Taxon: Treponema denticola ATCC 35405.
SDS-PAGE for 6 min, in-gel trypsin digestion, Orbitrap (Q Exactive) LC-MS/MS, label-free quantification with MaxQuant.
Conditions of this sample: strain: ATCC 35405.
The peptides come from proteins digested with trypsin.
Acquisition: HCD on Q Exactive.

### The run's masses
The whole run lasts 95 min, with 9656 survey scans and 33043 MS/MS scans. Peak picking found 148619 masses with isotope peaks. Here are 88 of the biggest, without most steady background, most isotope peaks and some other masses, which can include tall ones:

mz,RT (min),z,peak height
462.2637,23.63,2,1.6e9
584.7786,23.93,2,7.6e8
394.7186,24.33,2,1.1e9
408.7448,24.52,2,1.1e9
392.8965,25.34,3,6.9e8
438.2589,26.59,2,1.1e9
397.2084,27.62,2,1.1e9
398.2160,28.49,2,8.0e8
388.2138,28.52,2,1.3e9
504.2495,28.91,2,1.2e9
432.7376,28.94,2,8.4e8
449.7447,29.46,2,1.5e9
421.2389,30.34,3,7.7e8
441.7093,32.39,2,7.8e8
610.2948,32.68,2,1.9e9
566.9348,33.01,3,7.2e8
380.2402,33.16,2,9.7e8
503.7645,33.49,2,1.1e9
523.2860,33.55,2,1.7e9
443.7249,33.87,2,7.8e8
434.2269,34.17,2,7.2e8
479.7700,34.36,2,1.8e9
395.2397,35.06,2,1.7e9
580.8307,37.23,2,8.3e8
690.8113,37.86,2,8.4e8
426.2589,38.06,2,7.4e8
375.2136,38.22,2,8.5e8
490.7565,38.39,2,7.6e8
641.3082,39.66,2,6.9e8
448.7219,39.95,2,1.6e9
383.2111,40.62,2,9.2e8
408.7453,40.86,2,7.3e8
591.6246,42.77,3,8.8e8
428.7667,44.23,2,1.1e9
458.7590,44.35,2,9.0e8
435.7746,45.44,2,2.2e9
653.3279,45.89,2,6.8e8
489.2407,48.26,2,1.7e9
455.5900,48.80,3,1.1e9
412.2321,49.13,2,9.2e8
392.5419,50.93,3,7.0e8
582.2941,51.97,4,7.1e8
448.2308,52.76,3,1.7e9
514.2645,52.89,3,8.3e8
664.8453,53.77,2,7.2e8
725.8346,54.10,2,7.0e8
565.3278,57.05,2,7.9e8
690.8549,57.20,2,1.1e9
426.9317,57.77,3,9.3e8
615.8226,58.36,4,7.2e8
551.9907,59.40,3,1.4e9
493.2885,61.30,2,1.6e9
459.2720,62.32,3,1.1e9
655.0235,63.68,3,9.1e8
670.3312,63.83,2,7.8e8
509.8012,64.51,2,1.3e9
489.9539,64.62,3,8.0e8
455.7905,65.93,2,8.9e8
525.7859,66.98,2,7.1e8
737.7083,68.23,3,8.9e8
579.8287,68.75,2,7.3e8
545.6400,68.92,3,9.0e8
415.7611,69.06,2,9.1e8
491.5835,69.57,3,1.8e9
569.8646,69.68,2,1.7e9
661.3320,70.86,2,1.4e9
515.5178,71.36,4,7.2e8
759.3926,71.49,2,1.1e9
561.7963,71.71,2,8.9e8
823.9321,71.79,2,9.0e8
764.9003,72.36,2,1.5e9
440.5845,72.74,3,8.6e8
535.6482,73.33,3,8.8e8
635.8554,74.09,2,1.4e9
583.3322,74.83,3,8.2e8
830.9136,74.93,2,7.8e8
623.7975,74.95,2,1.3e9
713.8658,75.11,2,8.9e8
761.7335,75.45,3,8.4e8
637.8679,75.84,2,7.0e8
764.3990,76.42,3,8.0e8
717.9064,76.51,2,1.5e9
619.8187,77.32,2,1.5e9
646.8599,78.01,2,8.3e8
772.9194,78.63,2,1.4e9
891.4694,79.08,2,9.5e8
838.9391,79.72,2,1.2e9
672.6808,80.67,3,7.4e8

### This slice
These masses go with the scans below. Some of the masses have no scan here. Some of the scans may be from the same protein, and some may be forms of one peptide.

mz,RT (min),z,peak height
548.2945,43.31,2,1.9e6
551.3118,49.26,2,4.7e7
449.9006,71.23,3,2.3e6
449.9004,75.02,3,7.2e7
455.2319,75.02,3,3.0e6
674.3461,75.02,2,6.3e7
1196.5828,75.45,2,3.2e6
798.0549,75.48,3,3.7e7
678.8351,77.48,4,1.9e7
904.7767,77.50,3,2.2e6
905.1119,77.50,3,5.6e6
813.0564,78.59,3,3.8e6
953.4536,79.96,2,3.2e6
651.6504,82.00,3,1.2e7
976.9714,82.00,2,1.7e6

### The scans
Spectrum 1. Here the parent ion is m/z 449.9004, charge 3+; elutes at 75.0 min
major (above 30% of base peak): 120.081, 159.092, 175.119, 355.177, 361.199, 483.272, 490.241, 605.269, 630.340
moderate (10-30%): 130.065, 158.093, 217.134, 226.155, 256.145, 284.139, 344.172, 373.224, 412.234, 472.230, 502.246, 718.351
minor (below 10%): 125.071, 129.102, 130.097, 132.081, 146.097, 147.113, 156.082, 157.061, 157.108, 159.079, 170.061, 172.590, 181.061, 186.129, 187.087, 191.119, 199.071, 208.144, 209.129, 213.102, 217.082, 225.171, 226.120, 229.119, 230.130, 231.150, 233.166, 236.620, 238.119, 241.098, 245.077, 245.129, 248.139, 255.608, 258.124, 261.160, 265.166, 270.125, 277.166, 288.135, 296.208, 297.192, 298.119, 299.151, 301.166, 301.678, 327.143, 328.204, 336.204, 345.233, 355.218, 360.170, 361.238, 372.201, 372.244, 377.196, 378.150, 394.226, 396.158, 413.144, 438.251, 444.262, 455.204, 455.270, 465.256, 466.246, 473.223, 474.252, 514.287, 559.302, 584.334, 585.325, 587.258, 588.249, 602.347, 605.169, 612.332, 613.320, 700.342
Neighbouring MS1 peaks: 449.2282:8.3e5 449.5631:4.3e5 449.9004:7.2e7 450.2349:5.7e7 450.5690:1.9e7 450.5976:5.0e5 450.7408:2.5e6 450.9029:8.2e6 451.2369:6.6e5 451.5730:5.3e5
Ranking: {"KPWAFLDEWR": 0.99}
Marked peaks: [(175.119, "y1+"), (361.199, "y2+"), (490.241, "y3+"), (605.269, "y4+"), (718.351, "y5+"), (226.155, "b2+"), (412.234, "b3+"), (483.272, "b4+"), (630.340, "b5+"), (157.108, "y1-H2O+"), (158.093, "y1-NH3+"), (344.172, "y2-NH3+"), (172.590, "y2-NH3++"), (472.230, "y3-H2O+"), (236.620, "y3-H2O++"), (587.258, "y4-H2O+"), (700.342, "y5-H2O+"), (208.144, "b2-H2O+"), (209.129, "b2-NH3+"), (394.226, "b3-H2O+"), (466.246, "b4-NH3+"), (612.332, "b5-H2O+"), (602.347, "a5+"), (217.082, "int DE-CO"), (229.119, "int LD"), (230.130, "int WA-CO"), (233.166, "int FL-CO"), (245.077, "int DE"), (256.145, "int PW-CO"), (258.124, "int WA"), (261.160, "int FL"), (284.139, "int PW"), (355.177, "int PWA"), (502.246, "int PWAF"), (120.081, "imm(F)"), (159.092, "imm(W)")]

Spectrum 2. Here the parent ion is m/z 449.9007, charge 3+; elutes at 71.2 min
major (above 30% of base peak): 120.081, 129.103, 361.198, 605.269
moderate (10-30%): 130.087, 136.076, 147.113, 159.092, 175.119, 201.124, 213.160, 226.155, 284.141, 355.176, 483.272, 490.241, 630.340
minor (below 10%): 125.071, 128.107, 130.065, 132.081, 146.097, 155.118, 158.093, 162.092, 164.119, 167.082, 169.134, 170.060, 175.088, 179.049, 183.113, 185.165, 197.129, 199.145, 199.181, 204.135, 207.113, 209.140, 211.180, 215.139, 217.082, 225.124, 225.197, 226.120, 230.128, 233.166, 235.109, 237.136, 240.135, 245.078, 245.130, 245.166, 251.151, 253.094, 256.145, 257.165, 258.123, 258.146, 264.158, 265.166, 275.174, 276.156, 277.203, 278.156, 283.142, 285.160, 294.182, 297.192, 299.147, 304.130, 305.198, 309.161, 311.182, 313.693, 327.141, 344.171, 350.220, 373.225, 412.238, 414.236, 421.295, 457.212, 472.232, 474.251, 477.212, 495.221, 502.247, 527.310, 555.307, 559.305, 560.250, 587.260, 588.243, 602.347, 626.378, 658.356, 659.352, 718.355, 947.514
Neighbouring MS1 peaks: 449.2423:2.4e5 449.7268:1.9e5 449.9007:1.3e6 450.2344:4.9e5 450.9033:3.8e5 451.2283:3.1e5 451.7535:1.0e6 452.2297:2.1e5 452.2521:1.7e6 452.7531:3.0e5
The same precursor as scan 1, but 4 min earlier. The peaks in common include that scan's b3+, b4+, b5+, y1+, y2+, y3+, y4+ and y5+.
Ranking: {"KPWAFLDEWR": 0.99}
Marked peaks: [(175.119, "y1+"), (361.198, "y2+"), (490.241, "y3+"), (605.269, "y4+"), (718.355, "y5+"), (226.155, "b2+"), (412.238, "b3+"), (483.272, "b4+"), (630.340, "b5+"), (158.093, "y1-NH3+"), (344.171, "y2-NH3+"), (472.232, "y3-H2O+"), (587.260, "y4-H2O+"), (588.243, "y4-NH3+"), (602.347, "a5+"), (217.082, "int DE-CO"), (230.128, "int WA-CO"), (245.078, "int DE"), (256.145, "int PW-CO"), (258.123, "int WA"), (284.141, "int PW"), (355.176, "int PWA"), (502.247, "int PWAF"), (120.081, "imm(F)"), (159.092, "imm(W)")]

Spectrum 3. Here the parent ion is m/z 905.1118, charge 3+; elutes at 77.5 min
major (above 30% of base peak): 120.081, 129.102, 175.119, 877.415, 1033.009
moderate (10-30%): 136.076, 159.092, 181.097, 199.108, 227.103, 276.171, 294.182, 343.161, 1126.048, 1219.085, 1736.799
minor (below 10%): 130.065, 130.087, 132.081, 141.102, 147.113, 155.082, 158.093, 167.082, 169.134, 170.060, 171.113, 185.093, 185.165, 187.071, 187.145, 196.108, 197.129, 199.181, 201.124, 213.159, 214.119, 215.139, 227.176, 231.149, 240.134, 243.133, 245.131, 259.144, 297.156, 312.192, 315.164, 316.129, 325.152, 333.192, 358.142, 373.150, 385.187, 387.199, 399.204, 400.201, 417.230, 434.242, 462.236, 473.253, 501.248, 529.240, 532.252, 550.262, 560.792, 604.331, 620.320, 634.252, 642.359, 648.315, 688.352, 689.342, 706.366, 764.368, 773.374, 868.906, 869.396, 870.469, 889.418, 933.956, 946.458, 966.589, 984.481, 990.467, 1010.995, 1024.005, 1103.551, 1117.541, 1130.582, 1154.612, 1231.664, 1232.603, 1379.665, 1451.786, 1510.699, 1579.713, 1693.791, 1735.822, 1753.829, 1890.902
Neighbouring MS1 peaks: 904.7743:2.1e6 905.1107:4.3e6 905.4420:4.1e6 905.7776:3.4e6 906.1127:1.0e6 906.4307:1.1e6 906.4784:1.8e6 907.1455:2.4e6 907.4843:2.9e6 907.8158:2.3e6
Ranking: {"FKGEWPTLPEMFEITAERYPDR isolated at M+1": 0.99}
Marked peaks: [(175.119, "y1+"), (387.199, "y3+"), (550.262, "y4+"), (706.366, "y5+"), (560.792, "y9++"), (764.368, "y12++"), (1753.829, "y14+"), (877.415, "y14++"), (933.956, "y15++"), (984.481, "y16++"), (1033.009, "y17++"), (1126.048, "y18++"), (1219.085, "y20++"), (276.171, "b2+"), (333.192, "b3+"), (462.236, "b4+"), (648.315, "b5+"), (158.093, "y1-NH3+"), (532.252, "y4-H2O+"), (688.352, "y5-H2O+"), (689.342, "y5-NH3+"), (889.418, "y7-NH3+"), (990.467, "y8-NH3+"), (1103.551, "y9-NH3+"), (1232.603, "y10-NH3+"), (1379.665, "y11-NH3+"), (1510.699, "y12-NH3+"), (1735.822, "y14-H2O+"), (1736.799, "y14-NH3+"), (868.906, "y14-NH3++"), (1024.005, "y17-H2O++"), (1117.541, "y18-NH3++"), (259.144, "b2-NH3+"), (434.242, "a4+"), (620.320, "a5+"), (171.113, "int PT-CO"), (181.097, "int PT-H2O"), (187.071, "int GE"), (187.145, "int TL-CO"), (197.129, "int TL-H2O"), (199.108, "int PT"), (215.139, "int TL"), (227.103, "int PE"), (243.133, "int EI"), (294.182, "int PTL-H2O"), (297.156, "int KGE-H2O"), (312.192, "int PTL"), (315.164, "int KGE"), (316.129, "int EW"), (358.142, "int PEM"), (373.150, "int GEW"), (385.187, "int WPT"), (501.248, "int KGEW"), (634.252, "int PEMFE"), (120.081, "imm(F)"), (136.076, "imm(Y)"), (159.092, "imm(W)")]

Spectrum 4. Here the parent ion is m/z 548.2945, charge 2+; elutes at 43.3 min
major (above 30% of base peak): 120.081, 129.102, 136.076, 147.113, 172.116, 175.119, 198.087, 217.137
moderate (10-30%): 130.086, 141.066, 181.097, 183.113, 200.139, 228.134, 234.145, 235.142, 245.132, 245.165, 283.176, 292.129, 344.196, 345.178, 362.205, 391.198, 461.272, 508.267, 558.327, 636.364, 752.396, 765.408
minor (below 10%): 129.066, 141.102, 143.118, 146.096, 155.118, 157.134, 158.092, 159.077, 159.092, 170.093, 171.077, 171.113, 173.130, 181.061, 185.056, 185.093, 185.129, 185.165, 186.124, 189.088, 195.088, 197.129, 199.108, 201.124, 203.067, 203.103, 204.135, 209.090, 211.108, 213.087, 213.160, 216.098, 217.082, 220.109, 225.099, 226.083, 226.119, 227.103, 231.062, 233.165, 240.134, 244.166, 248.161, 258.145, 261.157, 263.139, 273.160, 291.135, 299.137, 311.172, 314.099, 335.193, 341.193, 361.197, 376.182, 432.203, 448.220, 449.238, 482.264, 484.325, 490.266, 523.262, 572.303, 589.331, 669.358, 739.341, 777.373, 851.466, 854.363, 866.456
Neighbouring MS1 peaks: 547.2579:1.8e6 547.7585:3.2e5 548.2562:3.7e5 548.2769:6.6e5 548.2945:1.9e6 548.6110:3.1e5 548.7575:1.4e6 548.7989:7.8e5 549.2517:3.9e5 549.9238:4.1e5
Ranking: {"MIVYQVQSK": 0.90}
Marked peaks: [(147.113, "y1+"), (234.145, "y2+"), (362.205, "y3+"), (461.272, "y4+"), (589.331, "y5+"), (752.396, "y6+"), (851.466, "y7+"), (245.132, "b2+"), (129.102, "y1-H2O+"), (130.086, "y1-NH3+"), (344.196, "y3-H2O+"), (345.178, "y3-NH3+"), (572.303, "y5-NH3+"), (217.137, "a2+"), (391.198, "int VYQ"), (490.266, "int VYQV"), (136.076, "imm(Y)")]

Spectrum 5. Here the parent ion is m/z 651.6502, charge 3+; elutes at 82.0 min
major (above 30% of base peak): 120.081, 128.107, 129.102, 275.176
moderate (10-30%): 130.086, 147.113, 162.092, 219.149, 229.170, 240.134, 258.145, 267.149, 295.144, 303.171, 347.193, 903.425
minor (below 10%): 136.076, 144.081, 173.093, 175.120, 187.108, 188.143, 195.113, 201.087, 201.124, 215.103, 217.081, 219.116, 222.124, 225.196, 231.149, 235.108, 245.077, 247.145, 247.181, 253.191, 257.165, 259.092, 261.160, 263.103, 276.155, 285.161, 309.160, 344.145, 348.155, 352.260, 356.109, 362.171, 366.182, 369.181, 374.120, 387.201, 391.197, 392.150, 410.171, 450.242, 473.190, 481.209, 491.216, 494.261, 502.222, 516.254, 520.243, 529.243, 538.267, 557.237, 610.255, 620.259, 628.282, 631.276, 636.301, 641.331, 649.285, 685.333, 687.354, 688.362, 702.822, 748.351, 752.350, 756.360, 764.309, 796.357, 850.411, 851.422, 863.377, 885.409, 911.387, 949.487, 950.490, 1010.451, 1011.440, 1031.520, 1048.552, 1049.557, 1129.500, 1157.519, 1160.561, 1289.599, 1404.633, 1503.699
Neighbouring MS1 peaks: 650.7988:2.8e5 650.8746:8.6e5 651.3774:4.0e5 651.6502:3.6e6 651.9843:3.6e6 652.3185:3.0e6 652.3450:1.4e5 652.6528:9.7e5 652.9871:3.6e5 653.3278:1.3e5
Ranking: {"[Acetyl]-LFFVDEEKFDFFAEK": 0.85}
Marked peaks: [(147.113, "y1+"), (276.155, "y2+"), (347.193, "y3+"), (494.261, "y4+"), (641.331, "y5+"), (756.360, "y6+"), (903.425, "y7+"), (1031.520, "y8+"), (1160.561, "y9+"), (1289.599, "y10+"), (1404.633, "y11+"), (702.822, "y11++"), (1503.699, "y12+"), (752.350, "y12++"), (303.171, "b2+"), (450.242, "b3+"), (129.102, "y1-H2O+"), (130.086, "y1-NH3+"), (258.145, "y2-H2O+"), (885.409, "y7-H2O+"), (636.301, "y10-H2O++"), (285.161, "b2-H2O+"), (128.107, "a1+"), (275.176, "a2+"), (173.093, "int AE-CO"), (187.108, "int VD-CO"), (201.087, "int AE"), (215.103, "int VD"), (217.081, "int DE-CO"), (219.149, "int FV-CO"), (235.108, "int FD-CO"), (245.077, "int DE"), (247.145, "int FV"), (259.092, "int EE"), (263.103, "int FD"), (267.149, "int FF-CO"), (295.144, "int FF"), (344.145, "int VDE"), (348.155, "int FAE"), (356.109, "int DEE-H2O"), (362.171, "int FVD"), (366.182, "int FFA"), (374.120, "int DEE"), (391.197, "int KFD"), (410.171, "int FDF"), (473.190, "int VDEE"), (481.209, "int DFFA"), (491.216, "int FVDE"), (520.243, "int EKFD"), (538.267, "int KFDF"), (557.237, "int FDFF"), (120.081, "imm(F)")]

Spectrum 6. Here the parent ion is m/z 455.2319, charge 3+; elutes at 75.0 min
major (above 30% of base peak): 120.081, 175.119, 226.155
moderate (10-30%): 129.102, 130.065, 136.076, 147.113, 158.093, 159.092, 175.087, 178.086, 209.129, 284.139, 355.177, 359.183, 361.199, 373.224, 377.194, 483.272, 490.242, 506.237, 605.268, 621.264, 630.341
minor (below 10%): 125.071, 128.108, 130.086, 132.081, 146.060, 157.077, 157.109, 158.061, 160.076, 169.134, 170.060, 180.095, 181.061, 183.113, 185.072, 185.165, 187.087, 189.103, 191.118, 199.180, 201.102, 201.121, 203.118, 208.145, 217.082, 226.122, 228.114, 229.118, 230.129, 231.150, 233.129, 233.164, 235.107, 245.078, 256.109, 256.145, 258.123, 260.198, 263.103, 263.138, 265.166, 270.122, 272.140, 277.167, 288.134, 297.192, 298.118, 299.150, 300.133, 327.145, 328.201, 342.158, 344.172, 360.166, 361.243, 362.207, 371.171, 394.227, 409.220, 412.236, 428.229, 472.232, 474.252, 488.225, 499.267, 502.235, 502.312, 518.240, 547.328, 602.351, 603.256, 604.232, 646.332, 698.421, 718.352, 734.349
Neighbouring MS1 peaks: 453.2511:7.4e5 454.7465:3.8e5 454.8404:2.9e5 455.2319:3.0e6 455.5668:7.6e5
Relative to scan 2, this peptide measures about 15.99 Da heavier. Recurring here: scan 2's b2+, b3+, b4+, b5+ and y1+. Shifted by that mass: scan 2's y2+ to 377.194, y3+ to 506.237, y4+ to 621.264, y5+ to 734.349.
Ranking: {"KPWAFLDEW[Oxidation]R": 0.70}
Marked peaks: [(175.119, "y1+"), (377.194, "y2+"), (189.103, "y2++"), (506.237, "y3+"), (621.264, "y4+"), (734.349, "y5+"), (226.155, "b2+"), (412.236, "b3+"), (483.272, "b4+"), (630.341, "b5+"), (157.109, "y1-H2O+"), (158.093, "y1-NH3+"), (359.183, "y2-H2O+"), (360.166, "y2-NH3+"), (488.225, "y3-H2O+"), (603.256, "y4-H2O+"), (604.232, "y4-NH3+"), (208.145, "b2-H2O+"), (209.129, "b2-NH3+"), (394.227, "b3-H2O+"), (217.082, "int DE-CO"), (229.118, "int LD"), (230.129, "int WA-CO"), (245.078, "int DE"), (256.145, "int PW-CO"), (258.123, "int WA"), (284.139, "int PW"), (355.177, "int PWA"), (120.081, "imm(F)"), (159.092, "imm(W)")]

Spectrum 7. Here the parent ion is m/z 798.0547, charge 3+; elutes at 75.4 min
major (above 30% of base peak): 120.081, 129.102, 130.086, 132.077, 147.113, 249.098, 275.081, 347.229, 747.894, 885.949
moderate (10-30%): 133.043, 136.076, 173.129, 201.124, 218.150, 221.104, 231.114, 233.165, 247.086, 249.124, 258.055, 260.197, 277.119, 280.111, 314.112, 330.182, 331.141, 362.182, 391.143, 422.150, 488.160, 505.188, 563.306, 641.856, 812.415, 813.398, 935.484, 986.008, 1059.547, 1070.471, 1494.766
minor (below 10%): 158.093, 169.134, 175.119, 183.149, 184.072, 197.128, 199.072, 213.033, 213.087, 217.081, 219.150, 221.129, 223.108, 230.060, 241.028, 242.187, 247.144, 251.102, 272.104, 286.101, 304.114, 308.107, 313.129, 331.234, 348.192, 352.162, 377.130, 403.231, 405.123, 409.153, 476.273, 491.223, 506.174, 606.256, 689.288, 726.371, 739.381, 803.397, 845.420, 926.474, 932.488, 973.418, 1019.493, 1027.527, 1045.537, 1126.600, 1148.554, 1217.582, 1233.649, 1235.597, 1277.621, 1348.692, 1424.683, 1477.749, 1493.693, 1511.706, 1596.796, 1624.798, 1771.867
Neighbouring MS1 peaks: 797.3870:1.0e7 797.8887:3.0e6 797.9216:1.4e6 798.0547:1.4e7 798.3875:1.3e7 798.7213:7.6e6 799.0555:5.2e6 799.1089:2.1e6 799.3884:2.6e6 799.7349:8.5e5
Ranking: {"NC[Carbamidomethyl]FTVFEPDRVTLSYSESLK": 0.99}
Marked peaks: [(147.113, "y1+"), (260.197, "y2+"), (347.229, "y3+"), (476.273, "y4+"), (563.306, "y5+"), (726.371, "y6+"), (813.398, "y7+"), (1027.527, "y9+"), (1126.600, "y10+"), (641.856, "y11++"), (747.894, "y13++"), (812.415, "y14++"), (885.949, "y15++"), (935.484, "y16++"), (986.008, "y17++"), (1059.547, "y18++"), (275.081, "b2+"), (422.150, "b3+"), (129.102, "y1-H2O+"), (130.086, "y1-NH3+"), (242.187, "y2-H2O+"), (1477.749, "y13-NH3+"), (739.381, "y13-NH3++"), (258.055, "b2-NH3+"), (405.123, "b3-NH3+"), (505.188, "b4-H2O+"), (506.174, "b4-NH3+"), (247.086, "a2+"), (173.129, "int TV-CO"), (199.072, "int SE-H2O"), (201.124, "int TV"), (213.087, "int PD"), (217.081, "int SE"), (219.150, "int VF-CO"), (221.129, "int FT-CO"), (223.108, "int SY-CO"), (231.114, "int FT-H2O"), (247.144, "int VF"), (249.124, "int FT"), (251.102, "int SY"), (277.119, "int FE"), (280.111, "int C[Carbamidomethyl]F-CO"), (286.101, "int SES-H2O"), (304.114, "int SES"), (308.107, "int C[Carbamidomethyl]F"), (330.182, "int FTV-H2O"), (348.192, "int FTV"), (391.143, "int C[Carbamidomethyl]FT-H2O"), (409.153, "int C[Carbamidomethyl]FT"), (120.081, "imm(F)"), (133.043, "imm(C(cam))"), (136.076, "imm(Y)")]

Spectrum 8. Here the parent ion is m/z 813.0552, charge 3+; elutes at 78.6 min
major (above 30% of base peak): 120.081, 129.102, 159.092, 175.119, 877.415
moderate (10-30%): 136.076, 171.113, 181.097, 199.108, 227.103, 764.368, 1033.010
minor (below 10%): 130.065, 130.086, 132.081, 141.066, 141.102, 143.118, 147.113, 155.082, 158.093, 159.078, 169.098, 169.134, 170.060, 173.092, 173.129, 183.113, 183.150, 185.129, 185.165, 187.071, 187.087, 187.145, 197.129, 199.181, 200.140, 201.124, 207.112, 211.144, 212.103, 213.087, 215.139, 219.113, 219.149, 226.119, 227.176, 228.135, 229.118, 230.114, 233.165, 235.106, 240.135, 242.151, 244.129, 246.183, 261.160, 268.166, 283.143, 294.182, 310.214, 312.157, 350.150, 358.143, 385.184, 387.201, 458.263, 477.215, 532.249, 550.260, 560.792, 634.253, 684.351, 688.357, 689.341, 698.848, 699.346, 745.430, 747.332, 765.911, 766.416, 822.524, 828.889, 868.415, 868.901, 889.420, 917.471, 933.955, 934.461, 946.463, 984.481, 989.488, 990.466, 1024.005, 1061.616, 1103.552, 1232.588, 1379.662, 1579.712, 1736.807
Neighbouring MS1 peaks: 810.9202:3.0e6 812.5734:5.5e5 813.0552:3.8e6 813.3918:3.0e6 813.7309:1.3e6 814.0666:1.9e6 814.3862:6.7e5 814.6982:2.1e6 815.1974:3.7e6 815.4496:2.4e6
Ranking: {"GEWPTLPEMFEITAERYPDR": 0.99}
Marked peaks: [(175.119, "y1+"), (387.201, "y3+"), (550.260, "y4+"), (560.792, "y9++"), (698.848, "y11++"), (764.368, "y12++"), (828.889, "y13++"), (877.415, "y14++"), (933.955, "y15++"), (984.481, "y16++"), (1033.010, "y17++"), (187.071, "b2+"), (158.093, "y1-NH3+"), (532.249, "y4-H2O+"), (688.357, "y5-H2O+"), (689.341, "y5-NH3+"), (889.420, "y7-NH3+"), (989.488, "y8-H2O+"), (990.466, "y8-NH3+"), (1103.552, "y9-NH3+"), (1232.588, "y10-NH3+"), (1379.662, "y11-NH3+"), (1736.807, "y14-NH3+"), (868.415, "y14-H2O++"), (868.901, "y14-NH3++"), (1024.005, "y17-H2O++"), (159.078, "a2+"), (155.082, "int TA-H2O"), (171.113, "int PT-CO"), (173.092, "int TA"), (181.097, "int PT-H2O"), (183.150, "int LP-CO"), (187.145, "int TL-CO"), (197.129, "int TL-H2O"), (199.108, "int PT"), (211.144, "int LP"), (213.087, "int PD"), (215.139, "int TL"), (227.103, "int PE"), (358.143, "int PEM"), (634.253, "int PEMFE"), (120.081, "imm(F)"), (136.076, "imm(Y)"), (159.092, "imm(W)"), (699.346, "y11++ 13C"), (934.461, "y15++ 13C")]

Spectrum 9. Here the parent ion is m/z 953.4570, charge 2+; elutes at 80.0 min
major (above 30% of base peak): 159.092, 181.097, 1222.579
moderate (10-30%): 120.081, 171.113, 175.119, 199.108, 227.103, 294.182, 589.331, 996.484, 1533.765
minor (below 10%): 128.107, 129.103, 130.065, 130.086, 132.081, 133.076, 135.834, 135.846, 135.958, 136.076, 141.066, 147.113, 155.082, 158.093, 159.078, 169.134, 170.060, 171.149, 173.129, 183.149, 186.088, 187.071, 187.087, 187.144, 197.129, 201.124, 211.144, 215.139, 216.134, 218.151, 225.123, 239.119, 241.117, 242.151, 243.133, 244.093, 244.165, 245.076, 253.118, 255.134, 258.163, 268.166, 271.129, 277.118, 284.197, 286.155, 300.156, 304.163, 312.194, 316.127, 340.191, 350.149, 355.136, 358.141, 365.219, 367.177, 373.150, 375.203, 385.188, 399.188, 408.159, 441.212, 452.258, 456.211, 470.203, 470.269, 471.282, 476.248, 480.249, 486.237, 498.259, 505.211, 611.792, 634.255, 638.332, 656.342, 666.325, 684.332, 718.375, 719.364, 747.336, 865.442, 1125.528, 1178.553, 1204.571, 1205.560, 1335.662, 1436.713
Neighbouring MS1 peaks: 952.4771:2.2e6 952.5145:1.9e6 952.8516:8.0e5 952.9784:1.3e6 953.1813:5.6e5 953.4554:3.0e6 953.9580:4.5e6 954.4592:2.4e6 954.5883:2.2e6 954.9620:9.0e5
Compared with scan 8, this peptide measures about 531.24 Da lighter. The peaks in common include that scan's b2+ and y1+. Shifted by that mass, divided by the ion's charge: that scan's y14++ to 611.792 (y10++ here).
Ranking: {"GEWPTLPEMFEITAER": 0.99}
Marked peaks: [(175.119, "y1+"), (304.163, "y2+"), (375.203, "y3+"), (476.248, "y4+"), (589.331, "y5+"), (718.375, "y6+"), (865.442, "y7+"), (996.484, "y8+"), (1125.528, "y9+"), (1222.579, "y10+"), (611.792, "y10++"), (1335.662, "y11+"), (1436.713, "y12+"), (1533.765, "y13+"), (187.071, "b2+"), (373.150, "b3+"), (470.203, "b4+"), (684.332, "b6+"), (158.093, "y1-NH3+"), (286.155, "y2-H2O+"), (1204.571, "y10-H2O+"), (1205.560, "y10-NH3+"), (666.325, "b6-H2O+"), (159.078, "a2+"), (656.342, "a6+"), (171.113, "int PT-CO"), (181.097, "int PT-H2O"), (183.149, "int LP-CO"), (187.144, "int TL-CO"), (197.129, "int TL-H2O"), (199.108, "int PT"), (211.144, "int LP"), (215.139, "int TL"), (225.123, "int EI-H2O"), (227.103, "int PE"), (243.133, "int EI"), (277.118, "int FE"), (294.182, "int PTL-H2O"), (312.194, "int PTL"), (316.127, "int EW"), (358.141, "int PEM"), (367.177, "int WPT-H2O"), (385.188, "int WPT"), (408.159, "int EMF"), (505.211, "int PEMF"), (634.255, "int PEMFE"), (747.336, "int PEMFEI"), (120.081, "imm(F)"), (159.092, "imm(W)")]

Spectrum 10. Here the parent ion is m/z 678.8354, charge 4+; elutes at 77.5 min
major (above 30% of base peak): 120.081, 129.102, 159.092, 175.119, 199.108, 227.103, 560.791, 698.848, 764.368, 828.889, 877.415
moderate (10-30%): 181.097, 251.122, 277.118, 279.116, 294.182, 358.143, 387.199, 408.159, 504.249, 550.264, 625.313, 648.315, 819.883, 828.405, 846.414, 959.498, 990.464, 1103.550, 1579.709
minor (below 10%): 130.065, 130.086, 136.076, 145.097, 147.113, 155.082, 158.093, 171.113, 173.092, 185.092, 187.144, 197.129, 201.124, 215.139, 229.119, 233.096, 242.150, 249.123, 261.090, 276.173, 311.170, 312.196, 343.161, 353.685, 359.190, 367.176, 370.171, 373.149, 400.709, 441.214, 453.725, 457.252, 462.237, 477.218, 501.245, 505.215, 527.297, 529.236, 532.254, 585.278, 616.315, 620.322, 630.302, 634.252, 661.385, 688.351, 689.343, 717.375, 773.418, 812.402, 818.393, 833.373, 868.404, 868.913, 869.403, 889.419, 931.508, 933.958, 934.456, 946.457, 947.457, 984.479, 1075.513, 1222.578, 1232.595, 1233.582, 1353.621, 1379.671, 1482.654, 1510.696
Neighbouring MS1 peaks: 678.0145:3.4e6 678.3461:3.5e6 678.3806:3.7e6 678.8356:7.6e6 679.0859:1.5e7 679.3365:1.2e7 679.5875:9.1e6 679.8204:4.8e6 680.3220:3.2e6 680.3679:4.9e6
Relative to scan 8, this peptide measures about 275.17 Da heavier. Shared peaks include scan 8's y4+, y9++, y11++, y12++, y13++, y14++, y15++ and y16++. Shifted by that mass: scan 8's b2+ to 462.237 (b4+ here).
Ranking: {"FKGEWPTLPEMFEITAERYPDR": 0.98}
Marked peaks: [(175.119, "y1+"), (387.199, "y3+"), (550.264, "y4+"), (353.685, "y5++"), (453.725, "y7++"), (504.249, "y8++"), (560.791, "y9++"), (625.313, "y10++"), (698.848, "y11++"), (764.368, "y12++"), (828.889, "y13++"), (877.415, "y14++"), (585.278, "y14+++"), (933.958, "y15++"), (984.479, "y16++"), (276.173, "b2+"), (462.237, "b4+"), (648.315, "b5+"), (846.414, "b7+"), (959.498, "b8+"), (158.093, "y1-NH3+"), (370.171, "y3-NH3+"), (532.254, "y4-H2O+"), (688.351, "y5-H2O+"), (689.343, "y5-NH3+"), (889.419, "y7-NH3+"), (990.464, "y8-NH3+"), (1103.550, "y9-NH3+"), (1232.595, "y10-NH3+"), (1379.671, "y11-NH3+"), (1510.696, "y12-NH3+"), (819.883, "y13-H2O++"), (868.404, "y14-H2O++"), (630.302, "b5-H2O+"), (828.405, "b7-H2O+"), (620.322, "a5+"), (931.508, "a8+"), (145.097, "int TA-CO"), (155.082, "int TA-H2O"), (171.113, "int PT-CO"), (173.092, "int TA"), (181.097, "int PT-H2O"), (187.144, "int TL-CO"), (197.129, "int TL-H2O"), (199.108, "int PT"), (215.139, "int TL"), (227.103, "int PE"), (233.096, "int EM-CO"), (249.123, "int FE-CO"), (251.122, "int MF-CO"), (261.090, "int EM"), (277.118, "int FE"), (279.116, "int MF"), (358.143, "int PEM"), (373.149, "int GEW"), (408.159, "int EMF"), (501.245, "int KGEW"), (505.215, "int PEMF"), (634.252, "int PEMFE"), (120.081, "imm(F)"), (136.076, "imm(Y)"), (159.092, "imm(W)"), (934.456, "y15++ 13C")]

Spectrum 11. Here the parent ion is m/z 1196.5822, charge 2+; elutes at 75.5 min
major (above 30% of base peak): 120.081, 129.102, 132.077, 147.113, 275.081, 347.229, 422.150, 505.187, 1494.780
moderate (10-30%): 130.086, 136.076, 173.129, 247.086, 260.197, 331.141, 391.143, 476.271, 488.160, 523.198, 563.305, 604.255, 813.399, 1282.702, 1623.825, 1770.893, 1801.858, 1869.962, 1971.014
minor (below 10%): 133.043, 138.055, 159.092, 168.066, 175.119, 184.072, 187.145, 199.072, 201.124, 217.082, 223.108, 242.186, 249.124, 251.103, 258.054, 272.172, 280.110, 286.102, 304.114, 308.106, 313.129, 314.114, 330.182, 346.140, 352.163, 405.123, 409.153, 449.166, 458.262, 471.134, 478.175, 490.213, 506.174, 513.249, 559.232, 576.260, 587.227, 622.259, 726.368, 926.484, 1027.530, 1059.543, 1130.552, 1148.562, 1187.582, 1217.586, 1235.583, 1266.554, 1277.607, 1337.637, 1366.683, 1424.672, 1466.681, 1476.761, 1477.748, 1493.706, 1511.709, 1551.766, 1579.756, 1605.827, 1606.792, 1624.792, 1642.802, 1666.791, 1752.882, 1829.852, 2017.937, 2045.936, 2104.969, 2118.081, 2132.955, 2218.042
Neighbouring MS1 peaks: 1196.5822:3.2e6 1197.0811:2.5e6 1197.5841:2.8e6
Same neutral mass as scan 7, in a different charge state and at about the same time. Recurring here: that scan's y2+, y3+, y4+, y5+, y6+, y7+, y9+ and y18++.
Ranking: {"NC[Carbamidomethyl]FTVFEPDRVTLSYSESLK": 0.99}
Marked peaks: [(147.113, "y1+"), (260.197, "y2+"), (347.229, "y3+"), (476.271, "y4+"), (563.305, "y5+"), (726.368, "y6+"), (813.399, "y7+"), (926.484, "y8+"), (1027.530, "y9+"), (1282.702, "y11+"), (1494.780, "y13+"), (1623.825, "y14+"), (1770.893, "y15+"), (1869.962, "y16+"), (1971.014, "y17+"), (2118.081, "y18+"), (1059.543, "y18++"), (275.081, "b2+"), (422.150, "b3+"), (523.198, "b4+"), (1266.554, "b10+"), (1466.681, "b12+"), (1579.756, "b13+"), (1666.791, "b14+"), (1829.852, "b15+"), (2045.936, "b17+"), (2132.955, "b18+"), (129.102, "y1-H2O+"), (130.086, "y1-NH3+"), (242.186, "y2-H2O+"), (458.262, "y4-H2O+"), (1476.761, "y13-H2O+"), (1477.748, "y13-NH3+"), (1605.827, "y14-H2O+"), (1606.792, "y14-NH3+"), (1752.882, "y15-H2O+"), (1130.552, "y19-H2O++"), (258.054, "b2-NH3+"), (405.123, "b3-NH3+"), (505.187, "b4-H2O+"), (506.174, "b4-NH3+"), (604.255, "b5-H2O+"), (247.086, "a2+"), (1551.766, "a13+"), (1801.858, "a15+"), (2017.937, "a17+"), (2104.969, "a18+"), (1187.582, "p-H2O++"), (173.129, "int TV-CO"), (199.072, "int SE-H2O"), (201.124, "int TV"), (217.082, "int SE"), (223.108, "int SY-CO"), (249.124, "int FT"), (251.103, "int SY"), (280.110, "int C[Carbamidomethyl]F-CO"), (286.102, "int SES-H2O"), (304.114, "int SES"), (308.106, "int C[Carbamidomethyl]F"), (391.143, "int C[Carbamidomethyl]FT-H2O"), (409.153, "int C[Carbamidomethyl]FT"), (120.081, "imm(F)"), (133.043, "imm(C(cam))"), (136.076, "imm(Y)")]

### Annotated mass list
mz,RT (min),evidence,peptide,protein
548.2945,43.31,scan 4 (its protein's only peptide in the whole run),MIVYQVQSK,Uncharacterized protein (Q73MU6) (rests on one peptide)
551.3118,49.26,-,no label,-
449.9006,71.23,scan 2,KPWAFLDEWR,"Long-chain-fatty-acid--CoA ligase, putative (Q73P57)"
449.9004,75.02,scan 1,KPWAFLDEWR,"Long-chain-fatty-acid--CoA ligase, putative (Q73P57)"
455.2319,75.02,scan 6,KPWAFLDEW[Oxidation]R (uncertain),"Long-chain-fatty-acid--CoA ligase, putative (Q73P57), if the peptide is right"
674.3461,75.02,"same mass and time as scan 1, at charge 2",KPWAFLDEWR,"Long-chain-fatty-acid--CoA ligase, putative (Q73P57)"
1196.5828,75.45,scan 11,NC[Carbamidomethyl]FTVFEPDRVTLSYSESLK,"Long-chain-fatty-acid--CoA ligase, putative (Q73P57)"
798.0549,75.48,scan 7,NC[Carbamidomethyl]FTVFEPDRVTLSYSESLK,"Long-chain-fatty-acid--CoA ligase, putative (Q73P57)"
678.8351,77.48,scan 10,FKGEWPTLPEMFEITAERYPDR,"Long-chain-fatty-acid--CoA ligase, putative (Q73P57)"
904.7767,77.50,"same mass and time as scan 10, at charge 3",FKGEWPTLPEMFEITAERYPDR,"Long-chain-fatty-acid--CoA ligase, putative (Q73P57)"
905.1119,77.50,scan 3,FKGEWPTLPEMFEITAERYPDR isolated at M+1,"Long-chain-fatty-acid--CoA ligase, putative (Q73P57)"
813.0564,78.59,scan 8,GEWPTLPEMFEITAERYPDR,"Long-chain-fatty-acid--CoA ligase, putative (Q73P57)"
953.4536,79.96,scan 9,GEWPTLPEMFEITAER,"Long-chain-fatty-acid--CoA ligase, putative (Q73P57)"
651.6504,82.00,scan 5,[Acetyl]-LFFVDEEKFDFFAEK,"Long-chain-fatty-acid--CoA ligase, putative (Q73P57)"
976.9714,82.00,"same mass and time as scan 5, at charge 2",[Acetyl]-LFFVDEEKFDFFAEK,"Long-chain-fatty-acid--CoA ligase, putative (Q73P57)"

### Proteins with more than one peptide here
- Scans 1, 2, 3, 5, 7, 8, 9, 10 and 11: 6 peptides of Long-chain-fatty-acid--CoA ligase, putative (TDE_0942, Q73P57). These scans cover residues 7-16, 20-61 and 128-142 of its 575 residues. Scan 6 may belong here too.